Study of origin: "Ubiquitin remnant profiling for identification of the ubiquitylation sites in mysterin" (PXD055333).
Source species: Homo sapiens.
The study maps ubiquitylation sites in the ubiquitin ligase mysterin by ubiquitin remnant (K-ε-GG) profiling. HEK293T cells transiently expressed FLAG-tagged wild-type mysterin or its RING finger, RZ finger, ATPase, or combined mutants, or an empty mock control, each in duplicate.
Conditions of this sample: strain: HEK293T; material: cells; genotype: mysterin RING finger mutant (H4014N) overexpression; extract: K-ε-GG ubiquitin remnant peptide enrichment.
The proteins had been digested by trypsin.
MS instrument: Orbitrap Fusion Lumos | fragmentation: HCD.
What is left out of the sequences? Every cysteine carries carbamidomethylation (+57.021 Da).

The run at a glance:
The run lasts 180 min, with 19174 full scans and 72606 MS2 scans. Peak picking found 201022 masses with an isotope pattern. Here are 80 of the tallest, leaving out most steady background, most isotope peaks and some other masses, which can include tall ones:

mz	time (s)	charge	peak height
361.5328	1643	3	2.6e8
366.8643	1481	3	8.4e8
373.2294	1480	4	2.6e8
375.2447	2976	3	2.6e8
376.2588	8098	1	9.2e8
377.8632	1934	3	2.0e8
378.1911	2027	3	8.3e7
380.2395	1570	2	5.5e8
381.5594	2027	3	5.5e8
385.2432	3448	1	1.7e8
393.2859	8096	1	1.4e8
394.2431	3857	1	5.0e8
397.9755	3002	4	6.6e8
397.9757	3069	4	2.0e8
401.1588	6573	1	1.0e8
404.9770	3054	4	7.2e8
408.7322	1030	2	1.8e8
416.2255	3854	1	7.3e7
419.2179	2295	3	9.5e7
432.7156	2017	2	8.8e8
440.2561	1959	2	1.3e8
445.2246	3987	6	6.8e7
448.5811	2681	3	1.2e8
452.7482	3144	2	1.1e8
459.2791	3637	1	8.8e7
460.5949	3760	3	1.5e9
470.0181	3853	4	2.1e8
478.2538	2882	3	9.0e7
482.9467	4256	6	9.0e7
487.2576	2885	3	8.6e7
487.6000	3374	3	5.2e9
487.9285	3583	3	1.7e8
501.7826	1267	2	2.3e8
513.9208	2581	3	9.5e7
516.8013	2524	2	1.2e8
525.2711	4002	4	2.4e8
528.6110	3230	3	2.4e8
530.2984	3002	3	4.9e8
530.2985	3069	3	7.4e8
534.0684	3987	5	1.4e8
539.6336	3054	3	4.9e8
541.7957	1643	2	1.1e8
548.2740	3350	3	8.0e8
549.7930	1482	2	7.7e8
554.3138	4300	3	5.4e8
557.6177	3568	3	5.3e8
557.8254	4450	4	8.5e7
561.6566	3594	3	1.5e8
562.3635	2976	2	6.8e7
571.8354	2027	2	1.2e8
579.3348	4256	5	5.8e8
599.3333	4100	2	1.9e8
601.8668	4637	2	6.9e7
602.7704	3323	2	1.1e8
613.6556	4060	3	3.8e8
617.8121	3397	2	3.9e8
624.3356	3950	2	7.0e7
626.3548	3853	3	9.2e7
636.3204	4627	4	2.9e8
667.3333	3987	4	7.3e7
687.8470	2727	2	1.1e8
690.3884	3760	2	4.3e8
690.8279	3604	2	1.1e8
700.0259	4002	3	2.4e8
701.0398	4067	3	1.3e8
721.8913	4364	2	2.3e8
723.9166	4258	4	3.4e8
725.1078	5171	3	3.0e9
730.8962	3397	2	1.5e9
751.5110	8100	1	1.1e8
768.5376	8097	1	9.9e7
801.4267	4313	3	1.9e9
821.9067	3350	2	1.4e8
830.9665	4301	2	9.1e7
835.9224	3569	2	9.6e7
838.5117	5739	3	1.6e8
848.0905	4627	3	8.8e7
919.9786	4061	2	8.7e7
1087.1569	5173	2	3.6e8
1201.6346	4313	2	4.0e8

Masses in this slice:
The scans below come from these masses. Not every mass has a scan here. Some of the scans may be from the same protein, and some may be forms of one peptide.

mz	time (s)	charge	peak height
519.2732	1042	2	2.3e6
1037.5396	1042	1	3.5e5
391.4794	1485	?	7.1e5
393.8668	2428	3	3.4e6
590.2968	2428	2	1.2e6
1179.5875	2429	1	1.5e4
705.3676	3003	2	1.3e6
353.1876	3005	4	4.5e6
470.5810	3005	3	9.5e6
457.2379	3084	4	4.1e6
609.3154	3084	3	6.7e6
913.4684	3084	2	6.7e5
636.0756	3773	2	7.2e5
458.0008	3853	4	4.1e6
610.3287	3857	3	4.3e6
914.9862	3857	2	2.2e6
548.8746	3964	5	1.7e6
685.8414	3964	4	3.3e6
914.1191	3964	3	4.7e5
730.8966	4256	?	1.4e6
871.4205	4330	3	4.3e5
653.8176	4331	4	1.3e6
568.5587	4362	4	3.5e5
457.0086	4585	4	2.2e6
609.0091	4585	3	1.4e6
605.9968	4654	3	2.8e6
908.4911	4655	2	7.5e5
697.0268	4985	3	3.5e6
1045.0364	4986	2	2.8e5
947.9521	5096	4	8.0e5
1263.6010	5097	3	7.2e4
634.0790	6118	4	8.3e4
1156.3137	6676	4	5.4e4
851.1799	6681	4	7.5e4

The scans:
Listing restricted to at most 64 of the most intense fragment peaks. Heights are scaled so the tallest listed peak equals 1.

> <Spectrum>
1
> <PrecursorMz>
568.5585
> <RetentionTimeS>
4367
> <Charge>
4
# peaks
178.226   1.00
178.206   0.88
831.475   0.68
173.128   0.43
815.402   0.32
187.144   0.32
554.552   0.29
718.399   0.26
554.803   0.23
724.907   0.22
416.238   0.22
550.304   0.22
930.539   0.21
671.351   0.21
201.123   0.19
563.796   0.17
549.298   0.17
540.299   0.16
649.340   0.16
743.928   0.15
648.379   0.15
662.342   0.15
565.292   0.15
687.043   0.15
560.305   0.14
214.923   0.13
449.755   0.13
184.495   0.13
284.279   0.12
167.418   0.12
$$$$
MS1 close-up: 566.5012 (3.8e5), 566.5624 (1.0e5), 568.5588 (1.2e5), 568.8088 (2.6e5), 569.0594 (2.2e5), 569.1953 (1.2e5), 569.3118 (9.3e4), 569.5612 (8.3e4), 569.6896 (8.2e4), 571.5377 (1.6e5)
Peak assignments: y5 (718.40); y6 (831.48); y6^2 (416.24); y7 (930.54); y12^2 (743.93); b8^2 (563.80); b10^2 (671.35); b8-18^2 (554.80); b10-18^2 (662.34)
What it could be:
* LEK[GG]HYLDINTVLEKWQK | 90%

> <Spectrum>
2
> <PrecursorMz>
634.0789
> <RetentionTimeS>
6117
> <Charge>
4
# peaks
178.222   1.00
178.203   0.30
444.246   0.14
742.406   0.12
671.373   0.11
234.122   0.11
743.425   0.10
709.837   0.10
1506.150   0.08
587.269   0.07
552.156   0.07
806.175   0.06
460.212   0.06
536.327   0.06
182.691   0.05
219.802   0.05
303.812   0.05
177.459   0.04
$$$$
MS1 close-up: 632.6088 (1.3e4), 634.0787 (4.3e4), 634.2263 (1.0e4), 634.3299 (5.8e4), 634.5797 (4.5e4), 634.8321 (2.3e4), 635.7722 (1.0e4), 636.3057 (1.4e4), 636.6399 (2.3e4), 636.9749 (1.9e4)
Peak assignments: y4 (444.25); y6 (671.37); y7 (742.41); b12^2 (709.84); b10-17^2 (587.27); a2 (234.12)
What it could be:
* NFSGK[GG]DDIQALDIFLANLPEAK | 60%

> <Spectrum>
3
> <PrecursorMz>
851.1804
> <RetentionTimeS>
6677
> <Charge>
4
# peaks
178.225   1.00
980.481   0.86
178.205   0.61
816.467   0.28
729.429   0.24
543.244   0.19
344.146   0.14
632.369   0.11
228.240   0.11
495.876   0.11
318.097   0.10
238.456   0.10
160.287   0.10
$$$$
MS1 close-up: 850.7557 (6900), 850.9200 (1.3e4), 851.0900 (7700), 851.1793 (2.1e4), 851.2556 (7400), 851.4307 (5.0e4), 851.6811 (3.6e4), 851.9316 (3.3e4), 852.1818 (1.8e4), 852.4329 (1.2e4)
Peak assignments: y6 (729.43); y7 (816.47); y16^2 (980.48); b3 (344.15); b5 (543.24)
What it could be:
* DDIQALDIFLANLPEAK[GG]CSEEVSPMQLIK | 60%

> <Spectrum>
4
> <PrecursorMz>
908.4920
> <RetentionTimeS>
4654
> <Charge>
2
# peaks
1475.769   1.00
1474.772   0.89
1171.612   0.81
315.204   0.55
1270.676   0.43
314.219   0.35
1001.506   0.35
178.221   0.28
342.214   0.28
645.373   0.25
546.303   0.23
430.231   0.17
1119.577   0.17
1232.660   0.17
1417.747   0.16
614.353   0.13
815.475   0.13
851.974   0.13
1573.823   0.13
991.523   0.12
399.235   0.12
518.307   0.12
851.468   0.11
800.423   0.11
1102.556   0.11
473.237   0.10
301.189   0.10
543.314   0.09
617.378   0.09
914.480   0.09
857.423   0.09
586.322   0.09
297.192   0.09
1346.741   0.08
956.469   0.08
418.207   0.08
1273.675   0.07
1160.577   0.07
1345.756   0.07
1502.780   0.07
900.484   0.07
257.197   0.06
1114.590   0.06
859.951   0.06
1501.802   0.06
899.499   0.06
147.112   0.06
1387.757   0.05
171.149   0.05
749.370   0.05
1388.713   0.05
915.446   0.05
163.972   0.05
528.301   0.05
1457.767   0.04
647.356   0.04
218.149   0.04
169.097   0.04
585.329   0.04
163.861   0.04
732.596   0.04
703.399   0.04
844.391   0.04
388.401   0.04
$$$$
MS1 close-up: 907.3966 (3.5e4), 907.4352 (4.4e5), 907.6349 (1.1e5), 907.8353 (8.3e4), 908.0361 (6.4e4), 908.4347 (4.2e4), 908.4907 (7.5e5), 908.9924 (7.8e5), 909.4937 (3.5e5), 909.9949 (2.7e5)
Peak assignments: y1 (147.11); y2 (218.15); y3 (315.20); y4 (430.23); y5 (543.31); y6 (614.35); y7 (800.42); y8 (914.48); y9 (1001.51); y10 (1114.59); y11 (1171.61); y12 (1270.68); y13 (1417.75); y14 (1474.77); y15 (1573.82); b2 (342.21); b3 (399.24); b4 (546.30); b5 (645.37); b7 (815.48); b11 (1273.68); b13 (1501.80); y3-18 (297.19); b4-18 (528.30); a2 (314.22); a4 (518.31); a5 (617.38); parent-18^2 (899.50); internal PA (169.10); y14 iso1 (1475.77)
What it could be:
* K[GG]VGFVGISNWALDPAK | 99%

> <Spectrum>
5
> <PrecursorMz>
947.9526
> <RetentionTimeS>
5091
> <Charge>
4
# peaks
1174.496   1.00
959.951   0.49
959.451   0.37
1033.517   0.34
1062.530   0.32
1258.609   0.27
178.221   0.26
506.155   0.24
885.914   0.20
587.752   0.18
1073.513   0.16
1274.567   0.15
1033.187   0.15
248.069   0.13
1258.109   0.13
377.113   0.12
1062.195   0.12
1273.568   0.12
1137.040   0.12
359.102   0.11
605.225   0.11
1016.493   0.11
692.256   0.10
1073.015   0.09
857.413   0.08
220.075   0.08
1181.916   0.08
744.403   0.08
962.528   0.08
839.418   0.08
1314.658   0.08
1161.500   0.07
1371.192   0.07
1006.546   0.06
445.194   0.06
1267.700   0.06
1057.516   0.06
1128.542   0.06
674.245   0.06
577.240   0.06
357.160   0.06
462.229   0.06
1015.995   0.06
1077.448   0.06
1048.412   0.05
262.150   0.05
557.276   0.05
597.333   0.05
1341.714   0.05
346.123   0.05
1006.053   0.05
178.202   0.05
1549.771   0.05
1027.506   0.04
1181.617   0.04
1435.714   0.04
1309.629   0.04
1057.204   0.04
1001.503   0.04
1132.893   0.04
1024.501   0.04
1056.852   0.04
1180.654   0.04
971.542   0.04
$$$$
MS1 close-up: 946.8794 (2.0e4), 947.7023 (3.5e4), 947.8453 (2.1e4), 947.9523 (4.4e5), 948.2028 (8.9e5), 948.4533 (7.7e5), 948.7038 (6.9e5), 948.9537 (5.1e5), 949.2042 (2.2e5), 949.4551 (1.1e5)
Peak assignments: y2 (262.15); y4 (462.23); y10 (1077.45); y11 (1174.50); y11^2 (587.75); y12 (1273.57); y16^2 (857.41); y17^2 (885.91); y18^2 (959.45); y19^2 (1016.00); y20^2 (1073.02); y21^2 (1137.04); y22^2 (1258.11); y23^2 (1314.66); y24^2 (1371.19); y27^3 (1033.19); y28^3 (1062.20); b2 (248.07); b3 (377.11); b4 (506.16); b5 (605.23); b6 (692.26); b9 (1048.41); b10 (1161.50); b11 (1274.57); b21^2 (1258.61); b21^3 (839.42); y21-17^2 (1128.54); b3-18 (359.10); b6-18 (674.25); a2 (220.08); internal SEE (346.12); internal PMQ (357.16); internal SEEV (445.19); y18^2 iso1 (959.95); y19^2 iso1 (1016.49); y27^3 iso1 (1033.52); y28^3 iso1 (1062.53); y20^2 iso1 (1073.51)
What it could be:
* CSEEVSPMQLIK[GG]QNIFGPSQKVPGGEQEDAESR | 99%

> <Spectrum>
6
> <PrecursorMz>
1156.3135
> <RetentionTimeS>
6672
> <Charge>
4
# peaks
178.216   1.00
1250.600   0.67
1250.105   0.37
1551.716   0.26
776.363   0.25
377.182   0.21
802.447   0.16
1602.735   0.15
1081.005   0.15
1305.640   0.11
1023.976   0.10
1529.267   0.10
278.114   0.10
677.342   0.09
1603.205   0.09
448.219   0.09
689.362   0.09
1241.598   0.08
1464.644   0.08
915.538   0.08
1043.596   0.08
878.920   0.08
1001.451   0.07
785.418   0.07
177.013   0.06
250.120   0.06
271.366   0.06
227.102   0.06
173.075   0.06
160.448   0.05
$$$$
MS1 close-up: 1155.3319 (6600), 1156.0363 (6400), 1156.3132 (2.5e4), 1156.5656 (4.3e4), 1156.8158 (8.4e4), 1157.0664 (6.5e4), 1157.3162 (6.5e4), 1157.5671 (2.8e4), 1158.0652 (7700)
Peak assignments: y5 (677.34); y11 (1551.72); y11^2 (776.36); y16^2 (1023.98); y20^2 (1250.11); b2 (278.11); b3 (377.18); b4 (448.22); b6 (689.36); b7 (802.45); b8 (915.54); b9 (1043.60); y20-17^2 (1241.60); b7-17 (785.42); a2 (250.12); internal PE (227.10); y20^2 iso1 (1250.60)
What it could be:
* NYVALQILQQTFFEGDQQPEIIFGSGFPK[GG]DQEYTQLCR | 90%

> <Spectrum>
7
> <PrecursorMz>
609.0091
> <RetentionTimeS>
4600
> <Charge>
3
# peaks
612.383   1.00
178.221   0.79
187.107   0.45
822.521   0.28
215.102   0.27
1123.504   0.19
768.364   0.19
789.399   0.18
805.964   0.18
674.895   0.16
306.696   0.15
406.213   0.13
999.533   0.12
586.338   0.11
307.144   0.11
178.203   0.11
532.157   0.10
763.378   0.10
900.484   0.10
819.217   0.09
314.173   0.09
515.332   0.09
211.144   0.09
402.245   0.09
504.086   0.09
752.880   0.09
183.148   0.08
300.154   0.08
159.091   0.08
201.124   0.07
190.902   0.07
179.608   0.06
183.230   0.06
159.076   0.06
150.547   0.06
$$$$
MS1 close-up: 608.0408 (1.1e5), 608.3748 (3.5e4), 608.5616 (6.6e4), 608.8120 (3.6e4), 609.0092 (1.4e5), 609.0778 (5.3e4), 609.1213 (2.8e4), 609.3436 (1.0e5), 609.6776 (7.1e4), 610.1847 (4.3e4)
Peak assignments: y3 (402.25); y4 (515.33); y5 (612.38); y5^2 (306.70); y7 (822.52); y10^2 (674.90); y12^2 (805.96); b2 (215.10); b3 (314.17); a2 (187.11); internal PI-28 (183.15); internal PI (211.14)
What it could be:
* DVVYK[GG]HFPIPLINR | 99%

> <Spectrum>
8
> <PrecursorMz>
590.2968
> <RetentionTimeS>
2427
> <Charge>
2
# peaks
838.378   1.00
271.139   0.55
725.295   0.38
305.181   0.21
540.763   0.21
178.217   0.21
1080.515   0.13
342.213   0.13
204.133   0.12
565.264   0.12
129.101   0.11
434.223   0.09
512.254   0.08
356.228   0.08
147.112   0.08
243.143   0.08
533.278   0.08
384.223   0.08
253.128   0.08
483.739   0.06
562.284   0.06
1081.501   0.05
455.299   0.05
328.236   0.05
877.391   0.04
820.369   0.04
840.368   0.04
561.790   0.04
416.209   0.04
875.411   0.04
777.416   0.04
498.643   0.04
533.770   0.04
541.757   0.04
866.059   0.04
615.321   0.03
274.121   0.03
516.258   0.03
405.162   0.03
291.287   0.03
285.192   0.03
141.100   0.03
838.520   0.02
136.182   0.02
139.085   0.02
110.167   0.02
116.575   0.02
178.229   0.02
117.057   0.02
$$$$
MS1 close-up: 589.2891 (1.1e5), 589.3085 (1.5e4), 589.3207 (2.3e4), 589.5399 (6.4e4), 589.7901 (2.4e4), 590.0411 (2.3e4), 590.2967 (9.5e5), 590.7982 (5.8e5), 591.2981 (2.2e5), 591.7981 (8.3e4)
Peak assignments: y1 (147.11); y2 (204.13); y3 (305.18); y4 (434.22); y5 (565.26); y6 (725.30); y7 (838.38); y8 (1080.52); y8^2 (540.76); b2 (342.21); b3 (455.30); b4 (615.32); b6 (875.41); y1-18 (129.10); y4-18 (416.21); y7-18 (820.37); internal IC (274.12); internal K[GG]I-28 (328.24); internal K[GG]I (356.23); internal ICM (405.16); internal K[GG]IC (516.26)
What it could be:
* VK[GG]ICMETGK | 99%

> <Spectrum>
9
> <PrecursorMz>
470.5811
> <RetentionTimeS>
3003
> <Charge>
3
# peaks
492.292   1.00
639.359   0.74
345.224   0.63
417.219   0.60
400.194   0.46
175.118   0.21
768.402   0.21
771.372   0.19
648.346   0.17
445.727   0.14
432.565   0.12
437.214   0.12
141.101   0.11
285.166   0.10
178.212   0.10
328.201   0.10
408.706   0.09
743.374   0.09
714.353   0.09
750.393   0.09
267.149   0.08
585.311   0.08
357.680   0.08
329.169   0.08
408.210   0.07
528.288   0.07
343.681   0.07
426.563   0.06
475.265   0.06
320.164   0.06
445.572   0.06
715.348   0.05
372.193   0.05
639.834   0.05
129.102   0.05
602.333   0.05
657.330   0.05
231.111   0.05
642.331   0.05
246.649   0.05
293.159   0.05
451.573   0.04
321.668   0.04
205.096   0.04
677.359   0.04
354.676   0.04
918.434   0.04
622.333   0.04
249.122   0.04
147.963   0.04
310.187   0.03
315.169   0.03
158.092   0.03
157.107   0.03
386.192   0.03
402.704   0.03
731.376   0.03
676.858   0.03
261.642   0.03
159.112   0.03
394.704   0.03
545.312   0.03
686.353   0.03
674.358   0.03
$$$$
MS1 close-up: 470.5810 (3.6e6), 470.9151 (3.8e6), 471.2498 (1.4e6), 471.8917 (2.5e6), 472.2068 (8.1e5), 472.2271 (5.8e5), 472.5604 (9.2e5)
Peak assignments: y1 (175.12); y3 (345.22); y4 (492.29); y4^2 (246.65); y5 (639.36); y6 (768.40); b2 (285.17); b3 (400.19); b4 (642.33); b4^2 (321.67); b5 (771.37); b5^2 (386.19); b6 (918.43); y1-18 (157.11); y1-17 (158.09); y3-17 (328.20); y4-17 (475.27); y5-17 (622.33); y6-18 (750.39); a3 (372.19); a5 (743.37); internal FG (205.10)
What it could be:
* RQDK[GG]EFFGLR | 99%

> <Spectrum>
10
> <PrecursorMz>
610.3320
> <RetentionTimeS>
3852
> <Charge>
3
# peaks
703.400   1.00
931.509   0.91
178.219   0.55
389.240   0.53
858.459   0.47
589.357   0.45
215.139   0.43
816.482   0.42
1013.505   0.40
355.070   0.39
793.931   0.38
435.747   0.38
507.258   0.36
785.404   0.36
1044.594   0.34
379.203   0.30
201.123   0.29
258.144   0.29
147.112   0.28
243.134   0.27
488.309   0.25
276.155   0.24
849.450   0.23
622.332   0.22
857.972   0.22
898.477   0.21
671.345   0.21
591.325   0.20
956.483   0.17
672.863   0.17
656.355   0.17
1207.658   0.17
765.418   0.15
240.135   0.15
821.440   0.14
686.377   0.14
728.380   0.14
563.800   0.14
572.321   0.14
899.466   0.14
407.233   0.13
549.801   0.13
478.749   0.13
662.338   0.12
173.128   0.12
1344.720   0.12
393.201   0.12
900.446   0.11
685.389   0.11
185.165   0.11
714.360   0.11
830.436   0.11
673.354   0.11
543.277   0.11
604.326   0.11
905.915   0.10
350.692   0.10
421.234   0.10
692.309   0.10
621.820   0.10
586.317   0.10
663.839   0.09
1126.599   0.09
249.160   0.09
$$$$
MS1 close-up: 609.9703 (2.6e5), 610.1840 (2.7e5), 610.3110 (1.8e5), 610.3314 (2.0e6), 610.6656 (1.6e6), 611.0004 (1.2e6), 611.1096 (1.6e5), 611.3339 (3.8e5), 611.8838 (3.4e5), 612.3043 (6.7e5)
Compared with scan 1, this peptide measures about 442.23 Da lighter. Recurring here: that scan's b8^2 and b10^2. Moved by the same mass: scan 1's y6 to 389.24 (y3 here), y7 to 488.31 (y4 here).
Peak assignments: y1 (147.11); y2 (276.16); y3 (389.24); y4 (488.31); y5 (589.36); y6 (703.40); y7 (816.48); y8 (931.51); y9 (1044.59); y10 (1207.66); y11 (1344.72); y11^2 (672.86); y12^2 (793.93); y13^2 (858.46); b2 (243.13); b4 (622.33); b5^2 (393.20); b6 (898.48); b7 (1013.51); b7^2 (507.26); b8 (1126.60); b8^2 (563.80); b10^2 (671.35); y2-18 (258.14); y6-18 (685.39); y6-17 (686.38); y13-18^2 (849.45); b10-18^2 (662.34); a2 (215.14); internal TV-28 (173.13); internal TV (201.12); internal K[GG]HYL (656.36)
What it could be:
* LEK[GG]HYLDINTVLEK | 99%

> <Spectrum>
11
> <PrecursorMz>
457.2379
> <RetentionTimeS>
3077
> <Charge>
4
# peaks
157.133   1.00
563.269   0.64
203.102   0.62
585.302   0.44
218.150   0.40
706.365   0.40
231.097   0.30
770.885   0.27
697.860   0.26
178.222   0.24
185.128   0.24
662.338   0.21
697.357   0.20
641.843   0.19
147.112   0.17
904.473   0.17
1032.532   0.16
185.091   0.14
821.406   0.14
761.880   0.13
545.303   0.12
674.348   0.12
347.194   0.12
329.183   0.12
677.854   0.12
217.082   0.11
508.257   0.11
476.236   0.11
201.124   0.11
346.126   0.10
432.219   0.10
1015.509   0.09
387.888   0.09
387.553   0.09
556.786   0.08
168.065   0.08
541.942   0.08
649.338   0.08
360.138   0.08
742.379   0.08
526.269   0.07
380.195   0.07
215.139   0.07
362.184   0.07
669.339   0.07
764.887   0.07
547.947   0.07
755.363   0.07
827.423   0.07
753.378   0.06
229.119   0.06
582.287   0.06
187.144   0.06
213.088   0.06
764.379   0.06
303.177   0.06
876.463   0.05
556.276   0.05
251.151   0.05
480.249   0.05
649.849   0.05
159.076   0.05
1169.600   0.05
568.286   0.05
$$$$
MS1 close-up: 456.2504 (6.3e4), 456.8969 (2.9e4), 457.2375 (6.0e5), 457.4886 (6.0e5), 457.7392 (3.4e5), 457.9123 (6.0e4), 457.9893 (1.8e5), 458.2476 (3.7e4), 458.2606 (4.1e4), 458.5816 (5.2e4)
Peak assignments: y1 (147.11); y2 (218.15); y3 (347.19); y4 (476.24); y5 (563.27); y6 (662.34); y7 (904.47); y8 (1032.53); y9 (1169.60); y9^2 (585.30); y10^2 (641.84); y11^2 (706.37); y12^2 (770.89); y13^2 (821.41); y13^3 (547.95); b2 (185.13); y2-17 (201.12); y3-18 (329.18); y8-17 (1015.51); y8-17^2 (508.26); y11-18^2 (697.36); y11-17^2 (697.86); y12-18^2 (761.88); a2 (157.13); internal LT-28 (187.14); internal TE-28 (203.10); internal TE-18 (213.09); internal LT (215.14); internal SE (217.08); internal TE (231.10); internal LH (251.15); internal SEE (346.13); internal TEE (360.14); internal ELH-18 (362.18); internal ELH (380.20)
What it could be:
* ALTEELHQK[GG]VSEEAK | 99%

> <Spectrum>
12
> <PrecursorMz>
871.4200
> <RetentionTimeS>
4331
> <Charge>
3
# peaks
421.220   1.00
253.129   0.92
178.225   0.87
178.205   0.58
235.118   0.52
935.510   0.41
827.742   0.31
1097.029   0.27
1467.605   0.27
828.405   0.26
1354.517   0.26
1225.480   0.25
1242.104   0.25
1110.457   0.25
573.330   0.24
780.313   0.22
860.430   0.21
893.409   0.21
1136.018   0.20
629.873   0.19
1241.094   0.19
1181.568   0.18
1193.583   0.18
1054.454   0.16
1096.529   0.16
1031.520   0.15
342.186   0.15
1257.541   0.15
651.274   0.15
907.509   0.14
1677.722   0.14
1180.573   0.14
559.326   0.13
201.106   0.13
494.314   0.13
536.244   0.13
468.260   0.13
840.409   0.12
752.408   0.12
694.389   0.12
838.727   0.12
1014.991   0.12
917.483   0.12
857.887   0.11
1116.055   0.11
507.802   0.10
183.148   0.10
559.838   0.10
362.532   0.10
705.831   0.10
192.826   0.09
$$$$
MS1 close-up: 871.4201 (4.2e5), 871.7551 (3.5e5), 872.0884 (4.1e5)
Peak assignments: y2 (253.13); y4 (421.22); y5 (536.24); y6 (651.27); y7 (780.31); y8 (893.41); y10 (1110.46); y11 (1225.48); y12 (1354.52); y13 (1467.61); y15 (1677.72); y19^2 (1136.02); y21^2 (1241.09); y21^3 (827.74); b3 (342.19); b7 (935.51); b7^2 (468.26); b9^2 (573.33); b10^2 (629.87); b11^2 (694.39); b14^2 (860.43); b18^2 (1096.53); b20^2 (1180.57); y2-18 (235.12); a2 (201.11); b18^2 iso1 (1097.03)
What it could be:
* MPLK[GG]TLHPLLEDGCIEDDPAPH | 99%

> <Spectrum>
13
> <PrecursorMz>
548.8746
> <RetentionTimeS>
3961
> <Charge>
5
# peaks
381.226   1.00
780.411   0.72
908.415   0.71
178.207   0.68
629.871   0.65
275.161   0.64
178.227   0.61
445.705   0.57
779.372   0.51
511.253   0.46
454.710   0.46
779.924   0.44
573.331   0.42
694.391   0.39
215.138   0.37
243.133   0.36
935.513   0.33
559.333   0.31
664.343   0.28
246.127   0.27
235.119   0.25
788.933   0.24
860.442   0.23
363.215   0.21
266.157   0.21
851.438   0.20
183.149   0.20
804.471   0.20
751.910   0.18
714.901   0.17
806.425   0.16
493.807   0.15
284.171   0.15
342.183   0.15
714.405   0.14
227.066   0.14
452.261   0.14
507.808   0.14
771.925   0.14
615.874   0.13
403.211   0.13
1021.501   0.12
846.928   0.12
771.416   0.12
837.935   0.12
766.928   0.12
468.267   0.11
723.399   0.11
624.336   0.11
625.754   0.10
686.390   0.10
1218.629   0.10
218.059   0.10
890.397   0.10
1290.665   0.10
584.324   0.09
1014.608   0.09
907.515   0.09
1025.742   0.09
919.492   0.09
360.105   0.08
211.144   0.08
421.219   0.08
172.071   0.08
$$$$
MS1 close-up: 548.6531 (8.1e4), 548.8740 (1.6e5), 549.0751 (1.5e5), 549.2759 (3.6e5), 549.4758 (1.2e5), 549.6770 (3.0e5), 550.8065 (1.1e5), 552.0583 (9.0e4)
Relative to scan 12, the neutral mass is about 128.10 Da heavier. Recurring here: that scan's b3, b7, b7^2, b9^2, b10^2, b11^2 and b14^2. Shifted by that mass: that scan's y2 to 381.23 (y3 here), y5 to 664.34 (y6 here), y6 to 779.37 (y7 here), y7 to 908.42 (y8 here), y8 to 1021.50 (y9 here).
Peak assignments: y2 (284.17); y3 (381.23); y4 (452.26); y5^2 (275.16); y6 (664.34); y7 (779.37); y8 (908.42); y8^2 (454.71); y9 (1021.50); y9^2 (511.25); b3 (342.18); b4 (584.32); b7 (935.51); b7^2 (468.27); b9^2 (573.33); b10^2 (629.87); b11^2 (694.39); b12^2 (751.91); b13^2 (780.41); b14^2 (860.44); y3-18 (363.22); y8-18 (890.40); y8-18^2 (445.71); b13-18^2 (771.42); b14-18^2 (851.44); a7 (907.52); internal PL-28 (183.15); internal PL (211.14); internal TL (215.14); internal GC (218.06); internal HP (235.12); internal LE (243.13); internal EDD (360.11); internal PAPH (403.21); internal PLK[GG]TLH (804.47)
What it could be:
* MPLK[GG]TLHPLLEDGCIEDDPAPHK | 98%

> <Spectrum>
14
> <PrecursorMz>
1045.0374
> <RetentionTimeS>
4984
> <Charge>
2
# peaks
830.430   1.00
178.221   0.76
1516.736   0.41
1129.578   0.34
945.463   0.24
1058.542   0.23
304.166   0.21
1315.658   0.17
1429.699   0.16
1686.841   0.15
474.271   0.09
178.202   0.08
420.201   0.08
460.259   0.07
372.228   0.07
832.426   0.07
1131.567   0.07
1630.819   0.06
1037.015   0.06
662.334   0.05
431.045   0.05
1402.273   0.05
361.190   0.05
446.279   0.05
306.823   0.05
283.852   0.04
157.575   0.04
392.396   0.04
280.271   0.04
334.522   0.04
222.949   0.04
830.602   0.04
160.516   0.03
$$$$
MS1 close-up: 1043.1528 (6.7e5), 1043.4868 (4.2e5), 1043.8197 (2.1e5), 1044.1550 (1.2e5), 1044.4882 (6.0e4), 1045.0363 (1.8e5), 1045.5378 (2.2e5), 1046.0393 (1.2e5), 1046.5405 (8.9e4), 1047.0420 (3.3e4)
Peak assignments: y3 (420.20); y4 (662.33); y6 (830.43); y7 (945.46); y8 (1058.54); y9 (1129.58); y10 (1315.66); y11 (1429.70); y12 (1516.74); y14 (1686.84); b3 (304.17); b5 (460.26)
What it could be:
* VGFVGISNWALDPAK[GG]MNR | 99%

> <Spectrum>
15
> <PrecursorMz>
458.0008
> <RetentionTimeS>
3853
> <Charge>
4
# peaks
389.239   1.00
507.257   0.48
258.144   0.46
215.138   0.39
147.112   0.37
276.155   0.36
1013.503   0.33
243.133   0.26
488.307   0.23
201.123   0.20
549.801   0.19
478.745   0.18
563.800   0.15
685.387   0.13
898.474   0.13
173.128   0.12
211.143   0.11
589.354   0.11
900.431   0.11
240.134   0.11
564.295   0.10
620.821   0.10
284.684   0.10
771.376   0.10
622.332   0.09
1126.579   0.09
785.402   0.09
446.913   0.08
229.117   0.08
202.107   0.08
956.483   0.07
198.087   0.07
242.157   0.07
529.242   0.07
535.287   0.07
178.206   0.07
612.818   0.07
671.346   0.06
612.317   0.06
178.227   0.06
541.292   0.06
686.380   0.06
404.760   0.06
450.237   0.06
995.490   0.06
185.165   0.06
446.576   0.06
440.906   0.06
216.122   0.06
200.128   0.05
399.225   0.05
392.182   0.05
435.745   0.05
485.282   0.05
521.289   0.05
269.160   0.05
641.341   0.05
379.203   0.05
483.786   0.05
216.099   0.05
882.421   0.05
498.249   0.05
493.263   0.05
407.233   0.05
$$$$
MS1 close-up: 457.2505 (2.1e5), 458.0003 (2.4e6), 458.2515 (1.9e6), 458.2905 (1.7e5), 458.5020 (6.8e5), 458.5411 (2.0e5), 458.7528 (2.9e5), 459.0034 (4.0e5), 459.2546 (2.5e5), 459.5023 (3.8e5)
The same neutral mass as scan 10, at another charge and at about the same time. Shared peaks include that scan's b8, b8^2, b10^2, y1, y2, y3, y4 and y5.
Peak assignments: y1 (147.11); y2 (276.16); y3 (389.24); y4 (488.31); y5 (589.35); b2 (243.13); b4 (622.33); b5 (785.40); b6 (898.47); b7 (1013.50); b7^2 (507.26); b8 (1126.58); b8^2 (563.80); b9^2 (620.82); b10^2 (671.35); y2-18 (258.14); y6-18 (685.39); y6-17 (686.38); b7-18 (995.49); b7-18^2 (498.25); b9-17^2 (612.32); a2 (215.14); internal TV-28 (173.13); internal NT-18 (198.09); internal TV (201.12); internal NT (216.10); internal LD (229.12); internal YLD (392.18); internal HYLD (529.24); b9-17^2 iso1 (612.82)
What it could be:
* LEK[GG]HYLDINTVLEK | 99%

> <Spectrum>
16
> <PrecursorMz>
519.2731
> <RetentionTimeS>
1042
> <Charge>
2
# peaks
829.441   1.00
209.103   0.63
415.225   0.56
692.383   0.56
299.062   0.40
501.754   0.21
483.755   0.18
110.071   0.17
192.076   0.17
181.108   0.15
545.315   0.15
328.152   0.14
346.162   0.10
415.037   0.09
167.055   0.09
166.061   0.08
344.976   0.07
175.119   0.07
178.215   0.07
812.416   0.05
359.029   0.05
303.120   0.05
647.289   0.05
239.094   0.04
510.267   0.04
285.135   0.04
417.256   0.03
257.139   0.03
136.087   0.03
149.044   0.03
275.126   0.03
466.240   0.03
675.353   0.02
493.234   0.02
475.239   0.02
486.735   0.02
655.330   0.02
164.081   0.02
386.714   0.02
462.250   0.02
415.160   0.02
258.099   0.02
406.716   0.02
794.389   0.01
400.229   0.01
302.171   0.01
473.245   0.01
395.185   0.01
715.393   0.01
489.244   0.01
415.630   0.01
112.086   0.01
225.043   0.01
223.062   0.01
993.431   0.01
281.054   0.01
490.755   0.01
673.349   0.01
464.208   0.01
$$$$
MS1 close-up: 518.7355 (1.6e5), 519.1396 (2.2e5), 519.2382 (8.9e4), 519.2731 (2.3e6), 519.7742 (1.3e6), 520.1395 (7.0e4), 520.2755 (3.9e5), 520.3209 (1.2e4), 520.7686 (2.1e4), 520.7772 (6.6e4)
Peak assignments: y1 (175.12); y2 (417.26); y3 (545.32); y4 (692.38); y5 (829.44); y5^2 (415.23); y6^2 (483.76); b2 (209.10); b3 (346.16); b4 (493.23); y2-17 (400.23); y4-17 (675.35); y5-17 (812.42); y5-17^2 (406.72); y6-17^2 (475.24); b3-18 (328.15); a2 (181.11); parent-18^2 (510.27); internal HF-28 (257.14); internal HH (275.13); internal HF (285.14); internal HFQK[GG] (655.33); imm(H) (110.07); imm(R-17) (112.09)
What it could be:
* AHHFQK[GG]R | 99%

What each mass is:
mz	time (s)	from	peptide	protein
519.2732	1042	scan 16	AHHFQK[GG]R	RNF213
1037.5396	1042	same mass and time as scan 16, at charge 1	AHHFQK[GG]R	RNF213
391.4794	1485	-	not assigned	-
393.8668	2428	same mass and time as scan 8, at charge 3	VK[GG]ICMETGK	RNF213
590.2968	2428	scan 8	VK[GG]ICMETGK	RNF213
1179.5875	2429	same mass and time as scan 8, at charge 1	VK[GG]ICMETGK	RNF213
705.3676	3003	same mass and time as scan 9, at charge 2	RQDK[GG]EFFGLR	RNF213
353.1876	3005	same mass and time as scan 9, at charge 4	RQDK[GG]EFFGLR	RNF213
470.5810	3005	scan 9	RQDK[GG]EFFGLR	RNF213
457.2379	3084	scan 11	ALTEELHQK[GG]VSEEAK	RNF213
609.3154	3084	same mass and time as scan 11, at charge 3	ALTEELHQK[GG]VSEEAK	RNF213
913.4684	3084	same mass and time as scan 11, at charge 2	ALTEELHQK[GG]VSEEAK	RNF213
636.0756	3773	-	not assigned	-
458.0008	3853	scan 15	LEK[GG]HYLDINTVLEK	RNF213
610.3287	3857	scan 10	LEK[GG]HYLDINTVLEK	RNF213
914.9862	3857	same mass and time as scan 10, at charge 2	LEK[GG]HYLDINTVLEK	RNF213
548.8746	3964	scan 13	MPLK[GG]TLHPLLEDGCIEDDPAPHK	RNF213
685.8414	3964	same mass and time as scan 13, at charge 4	MPLK[GG]TLHPLLEDGCIEDDPAPHK	RNF213
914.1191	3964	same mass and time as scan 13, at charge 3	MPLK[GG]TLHPLLEDGCIEDDPAPHK	RNF213
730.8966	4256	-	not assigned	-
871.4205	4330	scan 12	MPLK[GG]TLHPLLEDGCIEDDPAPH	RNF213
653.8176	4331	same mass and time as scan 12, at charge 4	MPLK[GG]TLHPLLEDGCIEDDPAPH	RNF213
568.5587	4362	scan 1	LEK[GG]HYLDINTVLEKWQK	RNF213
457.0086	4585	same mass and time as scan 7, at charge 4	DVVYK[GG]HFPIPLINR	RNF213
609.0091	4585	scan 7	DVVYK[GG]HFPIPLINR	RNF213
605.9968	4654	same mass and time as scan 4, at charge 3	K[GG]VGFVGISNWALDPAK	RNF213
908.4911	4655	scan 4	K[GG]VGFVGISNWALDPAK	RNF213
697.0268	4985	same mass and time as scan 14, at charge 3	VGFVGISNWALDPAK[GG]MNR	RNF213
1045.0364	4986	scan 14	VGFVGISNWALDPAK[GG]MNR	RNF213
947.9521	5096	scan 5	CSEEVSPMQLIK[GG]QNIFGPSQKVPGGEQEDAESR	RNF213
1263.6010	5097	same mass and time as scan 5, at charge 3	CSEEVSPMQLIK[GG]QNIFGPSQKVPGGEQEDAESR	RNF213
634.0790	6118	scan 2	NFSGK[GG]DDIQALDIFLANLPEAK (uncertain)	RNF213, if the peptide is right
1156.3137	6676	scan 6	NYVALQILQQTFFEGDQQPEIIFGSGFPK[GG]DQEYTQLCR	RNF213
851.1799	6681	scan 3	DDIQALDIFLANLPEAK[GG]CSEEVSPMQLIK (uncertain)	RNF213, if the peptide is right

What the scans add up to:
- Scans 1, 4, 5, 6, 7, 8, 9, 10, 11, 12, 13, 14, 15 and 16: 13 peptides of E3 ubiquitin-protein ligase RNF213 (RNF213, Q63HN8). These scans cover residues 2855-2896, 2945-2954, 3008-3040, 3048-3085, 3090-3098, 3155-3185, 3203-3209 and 3241-3255 of its 5207 residues. Scans 2 and 3 may belong here too.